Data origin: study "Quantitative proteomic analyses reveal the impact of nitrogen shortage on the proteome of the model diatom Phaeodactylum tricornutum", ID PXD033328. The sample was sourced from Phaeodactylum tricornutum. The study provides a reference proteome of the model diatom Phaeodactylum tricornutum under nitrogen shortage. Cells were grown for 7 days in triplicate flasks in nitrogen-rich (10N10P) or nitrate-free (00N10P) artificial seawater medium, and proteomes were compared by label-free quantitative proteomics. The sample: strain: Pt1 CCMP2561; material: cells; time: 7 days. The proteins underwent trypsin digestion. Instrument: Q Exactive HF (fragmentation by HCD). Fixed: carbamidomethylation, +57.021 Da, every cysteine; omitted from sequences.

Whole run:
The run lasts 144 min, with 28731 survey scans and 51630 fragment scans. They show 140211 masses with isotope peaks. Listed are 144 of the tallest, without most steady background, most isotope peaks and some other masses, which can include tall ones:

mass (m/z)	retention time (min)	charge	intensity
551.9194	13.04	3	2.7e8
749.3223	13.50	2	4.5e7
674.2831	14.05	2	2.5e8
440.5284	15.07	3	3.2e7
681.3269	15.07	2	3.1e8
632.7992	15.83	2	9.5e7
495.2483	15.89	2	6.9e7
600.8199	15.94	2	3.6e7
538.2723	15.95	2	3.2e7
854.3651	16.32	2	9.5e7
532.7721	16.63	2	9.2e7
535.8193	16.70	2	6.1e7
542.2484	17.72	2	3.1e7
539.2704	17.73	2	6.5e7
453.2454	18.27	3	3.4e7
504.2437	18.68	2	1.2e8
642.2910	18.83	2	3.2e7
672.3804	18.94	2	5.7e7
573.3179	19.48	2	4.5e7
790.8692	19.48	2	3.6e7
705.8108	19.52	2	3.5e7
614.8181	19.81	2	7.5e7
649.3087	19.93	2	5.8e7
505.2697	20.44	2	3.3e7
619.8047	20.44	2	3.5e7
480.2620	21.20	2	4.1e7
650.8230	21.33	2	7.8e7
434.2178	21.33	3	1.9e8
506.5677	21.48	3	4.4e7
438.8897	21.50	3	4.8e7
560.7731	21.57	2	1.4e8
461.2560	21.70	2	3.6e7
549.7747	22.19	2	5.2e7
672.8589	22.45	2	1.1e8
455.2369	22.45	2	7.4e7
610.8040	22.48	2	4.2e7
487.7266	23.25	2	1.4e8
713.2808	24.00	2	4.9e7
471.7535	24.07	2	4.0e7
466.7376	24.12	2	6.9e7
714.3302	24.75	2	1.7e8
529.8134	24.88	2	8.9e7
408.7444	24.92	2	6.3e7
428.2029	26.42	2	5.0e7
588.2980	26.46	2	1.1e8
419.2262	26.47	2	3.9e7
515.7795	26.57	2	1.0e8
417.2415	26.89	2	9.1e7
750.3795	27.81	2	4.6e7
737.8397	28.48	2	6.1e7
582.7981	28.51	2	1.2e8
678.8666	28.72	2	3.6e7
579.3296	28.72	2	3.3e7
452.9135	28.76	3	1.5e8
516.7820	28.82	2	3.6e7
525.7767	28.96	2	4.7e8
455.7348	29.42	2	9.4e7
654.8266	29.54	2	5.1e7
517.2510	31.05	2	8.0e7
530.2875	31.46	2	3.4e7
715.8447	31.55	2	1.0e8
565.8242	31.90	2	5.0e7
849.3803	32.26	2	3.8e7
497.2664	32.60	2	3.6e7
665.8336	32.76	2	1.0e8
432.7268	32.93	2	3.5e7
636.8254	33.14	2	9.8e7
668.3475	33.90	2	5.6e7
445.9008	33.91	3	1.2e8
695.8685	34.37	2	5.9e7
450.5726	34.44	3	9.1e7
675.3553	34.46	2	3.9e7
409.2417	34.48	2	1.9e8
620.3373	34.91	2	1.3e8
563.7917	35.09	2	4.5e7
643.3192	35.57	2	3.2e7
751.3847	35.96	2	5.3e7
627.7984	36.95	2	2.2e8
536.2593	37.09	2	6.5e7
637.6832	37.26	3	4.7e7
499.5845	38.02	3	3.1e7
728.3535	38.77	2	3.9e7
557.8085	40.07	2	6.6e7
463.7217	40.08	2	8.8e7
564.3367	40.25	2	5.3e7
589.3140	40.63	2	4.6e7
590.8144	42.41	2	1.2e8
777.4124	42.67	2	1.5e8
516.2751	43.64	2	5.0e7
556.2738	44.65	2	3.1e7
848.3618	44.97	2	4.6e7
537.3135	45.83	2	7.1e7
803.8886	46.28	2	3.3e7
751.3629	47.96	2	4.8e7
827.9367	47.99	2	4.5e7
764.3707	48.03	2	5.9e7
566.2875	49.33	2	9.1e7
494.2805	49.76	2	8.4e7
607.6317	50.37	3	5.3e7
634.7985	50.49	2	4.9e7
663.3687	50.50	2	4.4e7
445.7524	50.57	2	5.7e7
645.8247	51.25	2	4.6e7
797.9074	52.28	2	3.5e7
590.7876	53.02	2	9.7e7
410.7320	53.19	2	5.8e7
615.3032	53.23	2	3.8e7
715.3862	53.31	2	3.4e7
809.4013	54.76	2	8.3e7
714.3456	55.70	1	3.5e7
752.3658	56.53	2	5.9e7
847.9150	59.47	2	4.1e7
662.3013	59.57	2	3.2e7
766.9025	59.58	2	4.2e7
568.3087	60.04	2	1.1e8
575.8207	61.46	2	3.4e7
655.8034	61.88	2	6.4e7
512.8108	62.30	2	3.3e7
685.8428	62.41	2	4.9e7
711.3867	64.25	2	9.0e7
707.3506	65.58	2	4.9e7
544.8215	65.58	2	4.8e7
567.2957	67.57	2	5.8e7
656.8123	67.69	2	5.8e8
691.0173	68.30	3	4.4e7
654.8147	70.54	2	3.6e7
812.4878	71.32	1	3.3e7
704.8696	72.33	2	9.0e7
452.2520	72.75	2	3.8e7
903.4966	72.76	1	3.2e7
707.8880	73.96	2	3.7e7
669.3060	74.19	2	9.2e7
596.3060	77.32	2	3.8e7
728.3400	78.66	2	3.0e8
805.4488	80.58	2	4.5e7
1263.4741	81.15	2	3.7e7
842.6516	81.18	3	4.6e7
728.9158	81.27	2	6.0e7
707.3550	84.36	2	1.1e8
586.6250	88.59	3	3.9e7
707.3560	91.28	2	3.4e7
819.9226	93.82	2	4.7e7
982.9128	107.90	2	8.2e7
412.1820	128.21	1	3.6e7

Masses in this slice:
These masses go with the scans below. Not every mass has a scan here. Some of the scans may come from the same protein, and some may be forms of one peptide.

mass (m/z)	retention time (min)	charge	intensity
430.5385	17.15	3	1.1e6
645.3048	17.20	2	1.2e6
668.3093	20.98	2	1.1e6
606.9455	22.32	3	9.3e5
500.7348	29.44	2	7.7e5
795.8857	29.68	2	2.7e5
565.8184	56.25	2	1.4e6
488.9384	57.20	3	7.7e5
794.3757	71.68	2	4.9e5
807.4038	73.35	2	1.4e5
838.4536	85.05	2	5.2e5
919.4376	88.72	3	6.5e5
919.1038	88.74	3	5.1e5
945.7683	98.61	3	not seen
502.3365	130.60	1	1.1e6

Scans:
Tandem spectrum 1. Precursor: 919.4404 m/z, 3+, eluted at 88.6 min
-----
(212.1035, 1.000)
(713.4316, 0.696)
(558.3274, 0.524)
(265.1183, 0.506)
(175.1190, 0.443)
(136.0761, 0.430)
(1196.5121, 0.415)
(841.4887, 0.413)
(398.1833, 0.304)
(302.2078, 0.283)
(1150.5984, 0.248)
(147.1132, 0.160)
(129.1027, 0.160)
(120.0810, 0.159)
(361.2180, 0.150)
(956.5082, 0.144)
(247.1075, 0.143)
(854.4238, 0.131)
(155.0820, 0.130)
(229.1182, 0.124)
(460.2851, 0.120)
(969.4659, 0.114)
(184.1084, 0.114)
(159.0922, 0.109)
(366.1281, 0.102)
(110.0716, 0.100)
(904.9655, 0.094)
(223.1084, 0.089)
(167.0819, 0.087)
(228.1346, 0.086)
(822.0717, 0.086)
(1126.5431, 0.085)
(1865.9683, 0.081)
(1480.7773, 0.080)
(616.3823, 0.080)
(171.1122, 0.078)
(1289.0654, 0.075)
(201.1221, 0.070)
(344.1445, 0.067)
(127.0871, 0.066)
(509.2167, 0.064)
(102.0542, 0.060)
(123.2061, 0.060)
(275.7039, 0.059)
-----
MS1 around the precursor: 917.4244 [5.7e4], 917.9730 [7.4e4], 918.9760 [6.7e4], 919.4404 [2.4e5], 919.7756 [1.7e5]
Peptide call: EYPNWQETVESELGHDQPGVVSVR picked at isotope +1 (95%)
From: PPIase cyclophilin-type domain-containing protein (PTTT1_LOCUS19747, A0A8J9TKJ6)
Peak identities:
- a1, 102.0542
- immonium H, 110.0716
- int(PG-CO), 127.0871
- immonium Y, 136.0761
- int(PG), 155.0820
- immonium W, 159.0922
- int(LG), 171.1122
- y1, 175.1190
- int(PN-CO), 184.1084
- int(TV), 201.1221
- int(PN), 212.1035
- int(VE), 229.1182
- a2, 265.1183
- y3, 361.2180
- int(PNW), 398.1833
- y4, 460.2851
- y6, 616.3823
- y7, 713.4316
- y8, 841.4887
- y16^2, 854.4238
- y17^2, 904.9655
- y9, 956.5082
- y18^2, 969.4659
- y20^2, 1126.5431
- y11, 1150.5984

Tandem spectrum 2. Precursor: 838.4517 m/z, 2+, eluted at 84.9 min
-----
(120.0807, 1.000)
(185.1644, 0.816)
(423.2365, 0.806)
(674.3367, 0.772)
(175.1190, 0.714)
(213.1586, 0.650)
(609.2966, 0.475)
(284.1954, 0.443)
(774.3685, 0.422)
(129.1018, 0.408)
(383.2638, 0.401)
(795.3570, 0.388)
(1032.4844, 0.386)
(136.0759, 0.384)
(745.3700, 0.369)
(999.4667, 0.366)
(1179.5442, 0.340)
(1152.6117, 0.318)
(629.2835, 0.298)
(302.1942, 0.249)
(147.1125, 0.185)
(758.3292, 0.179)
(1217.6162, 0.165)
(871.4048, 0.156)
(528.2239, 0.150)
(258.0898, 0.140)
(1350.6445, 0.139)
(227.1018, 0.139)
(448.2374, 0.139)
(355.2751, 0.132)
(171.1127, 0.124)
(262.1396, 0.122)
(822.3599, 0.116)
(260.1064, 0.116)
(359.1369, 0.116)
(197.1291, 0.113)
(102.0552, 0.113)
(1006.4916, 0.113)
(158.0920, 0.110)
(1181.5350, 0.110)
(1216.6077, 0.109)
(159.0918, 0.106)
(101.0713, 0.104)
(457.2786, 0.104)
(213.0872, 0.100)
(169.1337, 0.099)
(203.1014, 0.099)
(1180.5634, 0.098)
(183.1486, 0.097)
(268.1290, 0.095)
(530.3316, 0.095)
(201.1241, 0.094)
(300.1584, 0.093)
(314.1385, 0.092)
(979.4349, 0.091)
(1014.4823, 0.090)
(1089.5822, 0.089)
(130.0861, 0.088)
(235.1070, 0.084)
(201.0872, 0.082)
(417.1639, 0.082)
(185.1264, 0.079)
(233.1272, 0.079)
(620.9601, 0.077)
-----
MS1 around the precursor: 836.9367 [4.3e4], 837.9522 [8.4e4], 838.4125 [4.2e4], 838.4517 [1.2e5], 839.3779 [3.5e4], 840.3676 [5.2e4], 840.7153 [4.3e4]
Peptide call: IVIGLFGTEAPESVDK picked at isotope +1 (99%)
From: PPIase cyclophilin-type domain-containing protein (PTTT1_LOCUS19747, A0A8J9TKJ6)
Peak identities:
- immonium E, 102.0552
- immonium F, 120.0807
- y1-H2O, 129.1018
- y1-NH3, 130.0861
- y1, 147.1125
- a2, 185.1644
- b2, 213.1586
- y2, 262.1396
- int(IGL), 284.1954
- b4, 383.2638
- y4, 448.2374
- y6, 674.3367
- y7, 745.3700
- y10-H2O, 1014.4823
- y10, 1032.4844
- y11, 1179.5442

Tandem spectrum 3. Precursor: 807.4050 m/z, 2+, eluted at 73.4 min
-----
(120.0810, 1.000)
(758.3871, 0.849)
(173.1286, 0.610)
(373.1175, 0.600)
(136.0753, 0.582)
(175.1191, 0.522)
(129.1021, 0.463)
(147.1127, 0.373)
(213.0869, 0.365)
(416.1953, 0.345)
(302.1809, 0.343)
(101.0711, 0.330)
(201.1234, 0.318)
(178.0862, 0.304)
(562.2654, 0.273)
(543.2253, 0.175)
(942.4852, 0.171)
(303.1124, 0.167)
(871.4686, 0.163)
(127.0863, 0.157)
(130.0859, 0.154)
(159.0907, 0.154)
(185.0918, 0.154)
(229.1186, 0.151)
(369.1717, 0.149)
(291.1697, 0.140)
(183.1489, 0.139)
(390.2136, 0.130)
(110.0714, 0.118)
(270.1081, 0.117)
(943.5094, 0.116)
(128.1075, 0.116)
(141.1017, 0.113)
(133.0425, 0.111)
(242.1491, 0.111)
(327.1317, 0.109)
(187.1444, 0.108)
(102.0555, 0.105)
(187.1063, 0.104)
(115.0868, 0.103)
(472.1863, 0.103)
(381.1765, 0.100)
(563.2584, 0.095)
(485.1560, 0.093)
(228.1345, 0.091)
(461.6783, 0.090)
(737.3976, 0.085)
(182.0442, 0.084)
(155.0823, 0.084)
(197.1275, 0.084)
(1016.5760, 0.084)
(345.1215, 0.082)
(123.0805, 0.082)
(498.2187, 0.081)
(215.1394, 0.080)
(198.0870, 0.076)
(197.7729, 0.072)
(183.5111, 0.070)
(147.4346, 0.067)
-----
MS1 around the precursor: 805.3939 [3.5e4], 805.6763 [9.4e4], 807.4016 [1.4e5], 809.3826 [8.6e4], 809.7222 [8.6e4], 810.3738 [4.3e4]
Peptide call: TVPDCVALPVGN[Deamidated]GWK (80%)
From: Uncharacterized protein (PHATRDRAFT_43270, B7FR70), if the peptide is right
Peak identities:
- y1-H2O, 129.1021
- y1-NH3, 130.0859
- immonium C(cam), 133.0425
- y1, 147.1127
- immonium W, 159.0907
- a2, 173.1286
- b2, 201.1234
- int(PDC), 373.1175
- y3, 390.2136
- int(VPDC), 472.1863
- int(PDCVA), 543.2253
- y5, 562.2654
- y7, 758.3871
- y8, 871.4686

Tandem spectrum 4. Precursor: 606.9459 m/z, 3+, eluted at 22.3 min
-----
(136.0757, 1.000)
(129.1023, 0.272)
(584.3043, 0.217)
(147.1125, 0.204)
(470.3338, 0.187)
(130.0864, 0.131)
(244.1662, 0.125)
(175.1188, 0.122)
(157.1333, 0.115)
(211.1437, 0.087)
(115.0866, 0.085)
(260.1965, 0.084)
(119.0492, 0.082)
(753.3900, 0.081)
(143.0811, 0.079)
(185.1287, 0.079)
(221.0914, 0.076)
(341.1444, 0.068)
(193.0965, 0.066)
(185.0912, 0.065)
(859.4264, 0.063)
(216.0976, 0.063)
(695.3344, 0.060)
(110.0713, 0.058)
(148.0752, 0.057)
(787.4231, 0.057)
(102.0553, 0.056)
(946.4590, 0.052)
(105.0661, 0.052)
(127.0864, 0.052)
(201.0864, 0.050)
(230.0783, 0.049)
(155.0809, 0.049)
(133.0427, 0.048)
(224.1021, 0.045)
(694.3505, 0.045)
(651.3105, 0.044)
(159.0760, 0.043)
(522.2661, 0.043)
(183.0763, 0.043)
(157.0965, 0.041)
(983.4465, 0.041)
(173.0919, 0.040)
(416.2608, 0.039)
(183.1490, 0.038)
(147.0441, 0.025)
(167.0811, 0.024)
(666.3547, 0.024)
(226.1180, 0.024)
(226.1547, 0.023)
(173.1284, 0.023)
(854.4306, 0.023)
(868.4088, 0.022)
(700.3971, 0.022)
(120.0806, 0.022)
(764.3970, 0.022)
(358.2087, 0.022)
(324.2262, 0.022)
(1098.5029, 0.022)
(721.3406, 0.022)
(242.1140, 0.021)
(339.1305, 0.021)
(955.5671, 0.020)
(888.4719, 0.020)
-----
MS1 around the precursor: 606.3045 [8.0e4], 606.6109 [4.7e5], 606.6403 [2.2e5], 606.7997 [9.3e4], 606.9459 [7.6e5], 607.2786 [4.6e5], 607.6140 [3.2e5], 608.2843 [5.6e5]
Peptide call: YGGDM[Oxidation]YCNENKPLIK picked at isotope +1 (85%)
From: PPIase cyclophilin-type domain-containing protein (PTTT1_LOCUS19747, A0A8J9TKJ6)
Peak identities:
- immonium E, 102.0553
- y1-H2O, 129.1023
- y1-NH3, 130.0864
- immonium C(cam), 133.0427
- immonium Y, 136.0757
- y1, 147.1125
- a2, 193.0965
- b2, 221.0914
- int(GGD), 230.0783
- y2, 260.1965
- int(PLI), 324.2262
- y4, 470.3338

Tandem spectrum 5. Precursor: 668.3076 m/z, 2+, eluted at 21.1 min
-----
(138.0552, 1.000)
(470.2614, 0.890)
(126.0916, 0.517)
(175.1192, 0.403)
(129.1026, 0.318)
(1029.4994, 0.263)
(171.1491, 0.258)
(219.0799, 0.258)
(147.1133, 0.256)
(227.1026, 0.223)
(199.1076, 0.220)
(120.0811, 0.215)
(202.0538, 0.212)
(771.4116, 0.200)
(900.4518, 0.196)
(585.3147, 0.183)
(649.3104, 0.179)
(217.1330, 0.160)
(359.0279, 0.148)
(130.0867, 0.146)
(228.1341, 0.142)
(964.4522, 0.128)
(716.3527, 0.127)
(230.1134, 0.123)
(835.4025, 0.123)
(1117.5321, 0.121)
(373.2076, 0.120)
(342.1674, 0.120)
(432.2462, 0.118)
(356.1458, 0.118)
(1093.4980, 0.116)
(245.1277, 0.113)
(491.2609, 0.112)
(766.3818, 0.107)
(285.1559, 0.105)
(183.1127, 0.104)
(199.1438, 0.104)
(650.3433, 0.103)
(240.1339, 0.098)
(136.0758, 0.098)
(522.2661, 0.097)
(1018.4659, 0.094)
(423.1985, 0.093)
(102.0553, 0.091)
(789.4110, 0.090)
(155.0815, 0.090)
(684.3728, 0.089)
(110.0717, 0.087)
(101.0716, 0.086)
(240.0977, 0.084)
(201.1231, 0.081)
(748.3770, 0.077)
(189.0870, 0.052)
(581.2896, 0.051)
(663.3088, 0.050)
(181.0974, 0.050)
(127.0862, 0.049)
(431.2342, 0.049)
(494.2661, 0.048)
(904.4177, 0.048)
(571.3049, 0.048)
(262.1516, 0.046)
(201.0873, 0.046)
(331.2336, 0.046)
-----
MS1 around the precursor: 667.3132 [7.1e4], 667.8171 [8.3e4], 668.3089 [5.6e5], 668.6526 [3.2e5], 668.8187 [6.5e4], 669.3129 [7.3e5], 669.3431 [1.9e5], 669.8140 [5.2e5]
Peptide call: AM[Oxidation]VNDEAEEAIK (90%)
From: Uncharacterized protein (PHATRDRAFT_43270, B7FR70)
Peak identities:
- immonium E, 102.0553
- y1-H2O, 129.1026
- y1-NH3, 130.0867
- y1, 147.1133
- b2-CH4SO, 155.0815
- b2, 219.0799
- y3, 331.2336
- y5-H2O, 571.3049
- y7, 789.4110
- y8, 904.4177
- y9, 1018.4659
- y10, 1117.5321

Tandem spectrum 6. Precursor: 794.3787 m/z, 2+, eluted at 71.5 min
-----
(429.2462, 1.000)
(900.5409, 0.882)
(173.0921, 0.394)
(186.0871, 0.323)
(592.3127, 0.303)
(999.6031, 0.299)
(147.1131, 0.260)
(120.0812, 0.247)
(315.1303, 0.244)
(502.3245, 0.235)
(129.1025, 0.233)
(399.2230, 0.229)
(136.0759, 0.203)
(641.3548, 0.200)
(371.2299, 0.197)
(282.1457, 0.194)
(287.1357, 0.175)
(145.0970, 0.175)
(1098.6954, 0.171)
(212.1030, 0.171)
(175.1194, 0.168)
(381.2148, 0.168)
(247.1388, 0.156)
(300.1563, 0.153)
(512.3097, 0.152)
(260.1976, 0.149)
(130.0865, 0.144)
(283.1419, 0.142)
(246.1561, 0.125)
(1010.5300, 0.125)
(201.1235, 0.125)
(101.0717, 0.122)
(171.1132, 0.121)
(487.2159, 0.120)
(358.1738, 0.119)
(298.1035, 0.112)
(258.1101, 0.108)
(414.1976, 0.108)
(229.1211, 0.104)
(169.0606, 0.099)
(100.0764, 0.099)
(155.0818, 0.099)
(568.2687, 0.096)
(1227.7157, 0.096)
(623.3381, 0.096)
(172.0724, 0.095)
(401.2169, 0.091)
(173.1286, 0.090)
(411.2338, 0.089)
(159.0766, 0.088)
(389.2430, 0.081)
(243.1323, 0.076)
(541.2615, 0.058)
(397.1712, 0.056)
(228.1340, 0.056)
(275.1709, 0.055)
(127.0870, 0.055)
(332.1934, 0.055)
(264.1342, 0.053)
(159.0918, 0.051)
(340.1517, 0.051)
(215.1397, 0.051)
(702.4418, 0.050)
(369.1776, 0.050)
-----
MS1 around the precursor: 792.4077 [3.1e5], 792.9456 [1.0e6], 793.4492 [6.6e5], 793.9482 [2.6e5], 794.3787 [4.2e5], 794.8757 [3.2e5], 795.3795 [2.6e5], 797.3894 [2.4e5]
Peptide call: GNDSGFGFTIYPGGAK (90%)
From: PPIase cyclophilin-type domain-containing protein (PTTT1_LOCUS19747, A0A8J9TKJ6)
Peak identities:
- immonium F, 120.0812
- y1-H2O, 129.1025
- y1-NH3, 130.0865
- immonium Y, 136.0759
- y1, 147.1131
- b2, 172.0724
- int(GGA), 186.0871
- y2-NH3, 201.1235
- int(PGG), 212.1030
- y3, 275.1709
- int(PGGA), 283.1419
- y4, 332.1934
- y5, 429.2462
- y6, 592.3127
- y10, 1010.5300

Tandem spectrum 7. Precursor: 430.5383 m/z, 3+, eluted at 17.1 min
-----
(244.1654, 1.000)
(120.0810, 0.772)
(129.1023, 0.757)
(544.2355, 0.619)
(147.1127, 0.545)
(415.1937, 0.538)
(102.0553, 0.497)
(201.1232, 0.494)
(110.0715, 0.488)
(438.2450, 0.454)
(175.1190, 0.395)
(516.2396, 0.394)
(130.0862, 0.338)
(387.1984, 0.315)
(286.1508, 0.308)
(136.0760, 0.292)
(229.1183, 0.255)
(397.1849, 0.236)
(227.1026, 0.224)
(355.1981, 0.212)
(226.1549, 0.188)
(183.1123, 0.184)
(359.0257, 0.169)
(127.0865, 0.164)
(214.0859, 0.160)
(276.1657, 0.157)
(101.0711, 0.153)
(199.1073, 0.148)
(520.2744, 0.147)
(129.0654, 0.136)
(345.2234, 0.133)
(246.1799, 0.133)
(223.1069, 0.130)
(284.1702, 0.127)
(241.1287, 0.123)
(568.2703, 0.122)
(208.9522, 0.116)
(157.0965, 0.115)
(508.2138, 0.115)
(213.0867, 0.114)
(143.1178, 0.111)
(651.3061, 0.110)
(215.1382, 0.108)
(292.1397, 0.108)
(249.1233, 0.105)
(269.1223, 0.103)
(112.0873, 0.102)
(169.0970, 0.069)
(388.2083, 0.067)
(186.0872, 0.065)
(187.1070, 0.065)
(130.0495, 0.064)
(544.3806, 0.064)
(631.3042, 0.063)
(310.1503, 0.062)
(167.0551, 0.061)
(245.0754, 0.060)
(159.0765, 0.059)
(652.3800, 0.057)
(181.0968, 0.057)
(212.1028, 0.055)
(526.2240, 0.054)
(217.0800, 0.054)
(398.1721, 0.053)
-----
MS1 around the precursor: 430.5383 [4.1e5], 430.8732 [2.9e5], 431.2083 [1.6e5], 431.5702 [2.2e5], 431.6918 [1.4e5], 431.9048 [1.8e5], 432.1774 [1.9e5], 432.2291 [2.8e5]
Peptide call: REEEPEFEPK (99%)
From: PPIase cyclophilin-type domain-containing protein (PTTT1_LOCUS19747, A0A8J9TKJ6)
Peak identities:
- immonium E, 102.0553
- immonium R-NH3, 112.0873
- immonium F, 120.0810
- y1-H2O, 129.1023
- y1-NH3, 130.0862
- y1, 147.1127
- y3^2, 187.1070
- y2-H2O, 226.1549
- y2, 244.1654
- b2-NH3, 269.1223
- b2, 286.1508
- y3-H2O, 355.1981
- a3, 387.1984
- b3-H2O, 397.1849
- b3, 415.1937
- a4, 516.2396
- y4, 520.2744
- b4-H2O, 526.2240
- b4, 544.2355
- y5-H2O, 631.3042

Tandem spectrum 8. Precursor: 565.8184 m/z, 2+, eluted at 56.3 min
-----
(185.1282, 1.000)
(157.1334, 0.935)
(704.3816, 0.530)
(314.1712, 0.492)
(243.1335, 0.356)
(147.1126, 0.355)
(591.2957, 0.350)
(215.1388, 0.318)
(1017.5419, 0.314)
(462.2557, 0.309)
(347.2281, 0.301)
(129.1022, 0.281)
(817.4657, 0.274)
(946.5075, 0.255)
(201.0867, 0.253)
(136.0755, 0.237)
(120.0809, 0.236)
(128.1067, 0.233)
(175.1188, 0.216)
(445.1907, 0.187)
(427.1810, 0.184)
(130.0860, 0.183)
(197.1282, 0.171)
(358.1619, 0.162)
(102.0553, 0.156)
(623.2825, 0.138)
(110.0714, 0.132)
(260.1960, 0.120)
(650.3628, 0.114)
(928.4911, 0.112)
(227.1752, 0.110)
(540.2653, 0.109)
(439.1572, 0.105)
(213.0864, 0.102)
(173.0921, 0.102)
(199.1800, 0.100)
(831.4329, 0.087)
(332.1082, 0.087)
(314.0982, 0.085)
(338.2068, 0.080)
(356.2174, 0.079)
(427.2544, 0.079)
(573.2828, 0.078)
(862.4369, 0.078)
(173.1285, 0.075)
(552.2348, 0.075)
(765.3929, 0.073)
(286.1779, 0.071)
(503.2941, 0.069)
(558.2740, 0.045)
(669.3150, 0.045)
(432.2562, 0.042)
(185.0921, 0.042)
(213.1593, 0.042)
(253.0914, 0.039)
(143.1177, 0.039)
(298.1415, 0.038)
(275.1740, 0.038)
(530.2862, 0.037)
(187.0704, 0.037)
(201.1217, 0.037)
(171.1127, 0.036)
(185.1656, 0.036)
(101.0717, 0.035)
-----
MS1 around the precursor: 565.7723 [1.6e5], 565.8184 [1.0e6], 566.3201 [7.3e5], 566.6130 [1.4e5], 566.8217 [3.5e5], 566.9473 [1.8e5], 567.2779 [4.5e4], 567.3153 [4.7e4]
Peptide call: IAEILEDSIK (99%)
From: Uncharacterized protein (PHATRDRAFT_43270, B7FR70)
Peak identities:
- immonium E, 102.0553
- y1-H2O, 129.1022
- y1-NH3, 130.0860
- y1, 147.1126
- a2, 157.1334
- int(AE-CO), 173.0921
- int(SI-CO), 173.1285
- b2, 185.1282
- int(IL-CO), 199.1800
- int(AE), 201.0867
- int(SI), 201.1217
- int(EI-CO), 215.1388
- int(IL), 227.1752
- int(EI), 243.1335
- y2, 260.1960
- a3, 286.1779
- int(EDS-H2O), 314.0982
- b3, 314.1712
- int(EDS), 332.1082
- int(EIL-H2O), 338.2068
- y3, 347.2281
- int(EIL), 356.2174
- int(LED), 358.1619
- b4, 427.2544
- int(LEDS), 445.1907
- y4, 462.2557
- y5-H2O, 573.2828
- y5, 591.2957
- y6, 704.3816
- y7, 817.4657
- y8-H2O, 928.4911
- y8, 946.5075
- y9, 1017.5419

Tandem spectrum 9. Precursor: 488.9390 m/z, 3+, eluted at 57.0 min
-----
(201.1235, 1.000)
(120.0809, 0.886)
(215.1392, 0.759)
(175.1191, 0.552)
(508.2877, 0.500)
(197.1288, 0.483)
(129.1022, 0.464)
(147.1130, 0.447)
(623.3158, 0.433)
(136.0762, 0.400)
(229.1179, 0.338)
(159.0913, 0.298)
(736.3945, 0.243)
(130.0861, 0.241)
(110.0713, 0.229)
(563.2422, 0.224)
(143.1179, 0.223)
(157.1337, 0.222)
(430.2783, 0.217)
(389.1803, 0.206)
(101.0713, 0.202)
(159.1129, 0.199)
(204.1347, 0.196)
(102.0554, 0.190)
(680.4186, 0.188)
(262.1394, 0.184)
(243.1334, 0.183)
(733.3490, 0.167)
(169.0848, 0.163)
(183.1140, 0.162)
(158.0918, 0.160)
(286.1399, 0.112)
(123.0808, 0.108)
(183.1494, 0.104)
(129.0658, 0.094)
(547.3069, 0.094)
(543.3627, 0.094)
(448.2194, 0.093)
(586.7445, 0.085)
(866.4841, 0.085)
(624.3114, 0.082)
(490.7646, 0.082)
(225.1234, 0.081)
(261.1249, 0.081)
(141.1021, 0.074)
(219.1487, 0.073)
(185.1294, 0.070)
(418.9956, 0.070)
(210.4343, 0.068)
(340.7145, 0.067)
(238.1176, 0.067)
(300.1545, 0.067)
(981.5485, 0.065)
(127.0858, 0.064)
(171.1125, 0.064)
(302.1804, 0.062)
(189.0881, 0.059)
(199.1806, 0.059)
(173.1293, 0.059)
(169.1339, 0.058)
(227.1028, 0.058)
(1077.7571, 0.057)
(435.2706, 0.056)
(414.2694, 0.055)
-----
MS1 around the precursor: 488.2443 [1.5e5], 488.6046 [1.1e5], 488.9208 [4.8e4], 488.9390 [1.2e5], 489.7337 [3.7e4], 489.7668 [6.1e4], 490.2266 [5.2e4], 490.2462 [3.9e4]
Peptide call: DLAALNADHIVVGR picked at isotope +1 (99%)
From: PPIase cyclophilin-type domain-containing protein (PTTT1_LOCUS19747, A0A8J9TKJ6)
Peak identities:
- immonium H, 110.0713
- y1-NH3, 158.0918
- y1, 175.1191
- a2, 201.1235
- b2, 229.1179
- b3, 300.1545
- y6^2, 340.7145
- y4, 430.2783
- y9^2, 490.7646
- y5, 543.3627
- y10^2, 547.3069
- y6, 680.4186
- y8, 866.4841

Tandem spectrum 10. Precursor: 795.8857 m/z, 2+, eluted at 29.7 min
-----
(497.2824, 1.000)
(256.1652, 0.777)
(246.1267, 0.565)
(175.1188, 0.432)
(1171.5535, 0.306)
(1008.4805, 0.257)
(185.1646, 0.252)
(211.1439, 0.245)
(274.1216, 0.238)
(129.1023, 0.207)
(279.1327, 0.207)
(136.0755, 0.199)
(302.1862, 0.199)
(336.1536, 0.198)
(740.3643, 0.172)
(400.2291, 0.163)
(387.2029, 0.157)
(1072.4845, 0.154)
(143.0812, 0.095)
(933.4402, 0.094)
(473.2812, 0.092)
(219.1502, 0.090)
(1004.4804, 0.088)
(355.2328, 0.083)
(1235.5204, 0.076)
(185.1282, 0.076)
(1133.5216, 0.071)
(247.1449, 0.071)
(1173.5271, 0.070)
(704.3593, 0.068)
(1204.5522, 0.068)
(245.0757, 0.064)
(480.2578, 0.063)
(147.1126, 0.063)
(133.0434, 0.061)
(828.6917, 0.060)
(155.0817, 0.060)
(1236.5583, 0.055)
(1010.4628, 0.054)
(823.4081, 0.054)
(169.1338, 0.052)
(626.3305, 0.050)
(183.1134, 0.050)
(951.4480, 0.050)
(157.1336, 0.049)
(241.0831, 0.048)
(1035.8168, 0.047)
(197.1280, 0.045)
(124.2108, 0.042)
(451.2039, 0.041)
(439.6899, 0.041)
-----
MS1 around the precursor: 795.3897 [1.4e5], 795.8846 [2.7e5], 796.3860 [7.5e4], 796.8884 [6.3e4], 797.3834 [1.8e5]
Peptide call: AALVYGQM[Oxidation]NEPPGAR picked at isotope +1 (90%)
From: ATP synthase subunit beta (atpB, B7FS46)
Peak identities:
- immonium Y, 136.0755
- b2, 143.0812
- int(PG), 155.0817
- int(AL-CO), 157.1336
- y1, 175.1188
- int(AL), 185.1282
- b3, 256.1652
- b4, 355.2328
- y4, 400.2291
- y5-NH3, 480.2578
- y5, 497.2824
- y6, 626.3305
- y7, 740.3643
- y8-CH4SO, 823.4081
- y10-CH4SO, 1008.4805
- y10, 1072.4845
- y11-CH4SO, 1171.5535
- b11-NH3, 1173.5271

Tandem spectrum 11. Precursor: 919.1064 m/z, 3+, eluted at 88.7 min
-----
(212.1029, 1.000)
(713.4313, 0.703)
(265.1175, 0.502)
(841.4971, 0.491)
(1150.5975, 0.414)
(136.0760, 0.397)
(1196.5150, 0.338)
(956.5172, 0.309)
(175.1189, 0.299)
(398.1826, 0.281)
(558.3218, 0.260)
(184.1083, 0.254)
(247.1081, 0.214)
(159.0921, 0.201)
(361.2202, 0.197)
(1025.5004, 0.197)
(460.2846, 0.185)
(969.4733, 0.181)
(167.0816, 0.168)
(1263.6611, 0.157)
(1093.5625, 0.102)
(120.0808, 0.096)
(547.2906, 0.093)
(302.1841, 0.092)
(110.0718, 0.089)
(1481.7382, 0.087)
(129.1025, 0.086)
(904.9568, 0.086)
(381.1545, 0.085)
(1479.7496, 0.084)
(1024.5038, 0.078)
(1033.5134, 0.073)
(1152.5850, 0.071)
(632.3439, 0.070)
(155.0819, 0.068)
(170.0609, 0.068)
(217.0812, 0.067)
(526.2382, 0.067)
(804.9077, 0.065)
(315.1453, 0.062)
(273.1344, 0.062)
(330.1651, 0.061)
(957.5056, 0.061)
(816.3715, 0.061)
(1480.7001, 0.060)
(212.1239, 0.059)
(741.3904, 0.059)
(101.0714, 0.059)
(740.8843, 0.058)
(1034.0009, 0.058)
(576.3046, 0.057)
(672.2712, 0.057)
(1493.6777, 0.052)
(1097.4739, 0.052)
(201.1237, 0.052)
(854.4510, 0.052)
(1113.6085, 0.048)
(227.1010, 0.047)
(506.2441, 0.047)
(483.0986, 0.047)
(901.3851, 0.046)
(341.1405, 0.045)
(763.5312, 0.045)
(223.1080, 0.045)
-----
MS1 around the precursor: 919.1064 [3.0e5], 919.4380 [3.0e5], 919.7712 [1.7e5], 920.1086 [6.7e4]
Peptide call: EYPNWQETVESELGHDQPGVVSVR (99%)
From: PPIase cyclophilin-type domain-containing protein (PTTT1_LOCUS19747, A0A8J9TKJ6)
Peak identities:
- immonium Q, 101.0714
- immonium H, 110.0718
- immonium Y, 136.0760
- int(PG), 155.0819
- immonium W, 159.0921
- y1, 175.1189
- int(PN-CO), 184.1083
- int(TV), 201.1237
- int(PN), 212.1029
- int(ES), 217.0812
- a2, 265.1175
- int(WQ), 315.1453
- int(ETV), 330.1651
- y3, 361.2202
- int(HDQ), 381.1545
- int(PNW), 398.1826
- y4, 460.2846
- int(PNWQ), 526.2382
- y10^2, 547.2906
- y12^2, 632.3439
- b5-H2O, 672.2712
- y7, 713.4313
- y15^2, 804.9077
- y8, 841.4971
- y16^2, 854.4510
- y17^2, 904.9568
- y9, 956.5172
- y18^2, 969.4733
- y19-H2O^2, 1024.5038
- y19^2, 1033.5134
- y10, 1093.5625
- y11, 1150.5975
- y12, 1263.6611
- y14, 1479.7496

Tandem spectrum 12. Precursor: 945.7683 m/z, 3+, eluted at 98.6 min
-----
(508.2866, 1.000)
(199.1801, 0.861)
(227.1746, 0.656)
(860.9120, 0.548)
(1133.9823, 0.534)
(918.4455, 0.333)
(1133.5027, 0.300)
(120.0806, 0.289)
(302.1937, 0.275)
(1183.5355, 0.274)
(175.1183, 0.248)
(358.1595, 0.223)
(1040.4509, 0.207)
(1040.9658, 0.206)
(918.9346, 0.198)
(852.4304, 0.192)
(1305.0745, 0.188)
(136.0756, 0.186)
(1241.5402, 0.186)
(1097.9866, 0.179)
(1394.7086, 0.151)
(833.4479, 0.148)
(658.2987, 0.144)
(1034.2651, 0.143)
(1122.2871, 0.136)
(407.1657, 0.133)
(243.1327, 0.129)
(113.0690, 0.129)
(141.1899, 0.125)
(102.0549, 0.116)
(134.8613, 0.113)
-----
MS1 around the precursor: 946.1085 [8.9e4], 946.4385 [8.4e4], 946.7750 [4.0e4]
Peptide call: ILEDVADEDDYFEYERPLDFVSR (90%)
From: Uncharacterized protein (PTTT1_LOCUS37378, A0A8J9X9Q1)
Peak identities:
- immonium E, 102.0549
- immonium F, 120.0806
- immonium Y, 136.0756
- y1, 175.1183
- a2, 199.1801
- b2, 227.1746
- int(LE), 243.1327
- int(LED), 358.1595
- y4, 508.2866
- y7, 833.4479
- y13^2, 860.9120
- y14^2, 918.4455
- y16^2, 1040.4509
- y17^2, 1097.9866
- y18^2, 1133.5027
- y21^2, 1305.0745

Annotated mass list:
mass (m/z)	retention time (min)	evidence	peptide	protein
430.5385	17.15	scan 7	REEEPEFEPK	PPIase cyclophilin-type domain-containing protein (A0A8J9TKJ6)
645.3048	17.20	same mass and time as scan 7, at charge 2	REEEPEFEPK	PPIase cyclophilin-type domain-containing protein (A0A8J9TKJ6)
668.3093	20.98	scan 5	AM[Oxidation]VNDEAEEAIK	Uncharacterized protein (B7FR70)
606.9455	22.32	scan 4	YGGDM[Oxidation]YCNENKPLIK picked at isotope +1	PPIase cyclophilin-type domain-containing protein (A0A8J9TKJ6)
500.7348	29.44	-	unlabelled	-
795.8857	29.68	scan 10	AALVYGQM[Oxidation]NEPPGAR picked at isotope +1	atpB
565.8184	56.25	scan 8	IAEILEDSIK	Uncharacterized protein (B7FR70)
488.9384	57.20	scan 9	DLAALNADHIVVGR picked at isotope +1	PPIase cyclophilin-type domain-containing protein (A0A8J9TKJ6)
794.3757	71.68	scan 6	GNDSGFGFTIYPGGAK	PPIase cyclophilin-type domain-containing protein (A0A8J9TKJ6)
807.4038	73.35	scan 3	TVPDCVALPVGN[Deamidated]GWK (uncertain)	Uncharacterized protein (B7FR70), if the peptide is right
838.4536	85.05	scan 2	IVIGLFGTEAPESVDK picked at isotope +1	PPIase cyclophilin-type domain-containing protein (A0A8J9TKJ6)
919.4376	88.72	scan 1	EYPNWQETVESELGHDQPGVVSVR picked at isotope +1	PPIase cyclophilin-type domain-containing protein (A0A8J9TKJ6)
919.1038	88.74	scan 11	EYPNWQETVESELGHDQPGVVSVR	PPIase cyclophilin-type domain-containing protein (A0A8J9TKJ6)
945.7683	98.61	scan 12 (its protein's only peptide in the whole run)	ILEDVADEDDYFEYERPLDFVSR	Uncharacterized protein (A0A8J9X9Q1) (rests on one peptide)
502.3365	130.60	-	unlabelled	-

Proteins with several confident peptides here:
- Scans 1, 2, 4, 6, 7, 9 and 11: 6 peptides of PPIase cyclophilin-type domain-containing protein (PTTT1_LOCUS19747, A0A8J9TKJ6). These scans cover residues 137-146, 148-163, 243-266, 268-283, 288-301 and 344-358 of its 367 residues.
- Scans 5 and 8: 2 peptides of Uncharacterized protein (PHATRDRAFT_43270, B7FR70). These scans cover residues 208-217 and 261-272 of its 321 residues. Scan 3 may belong here too.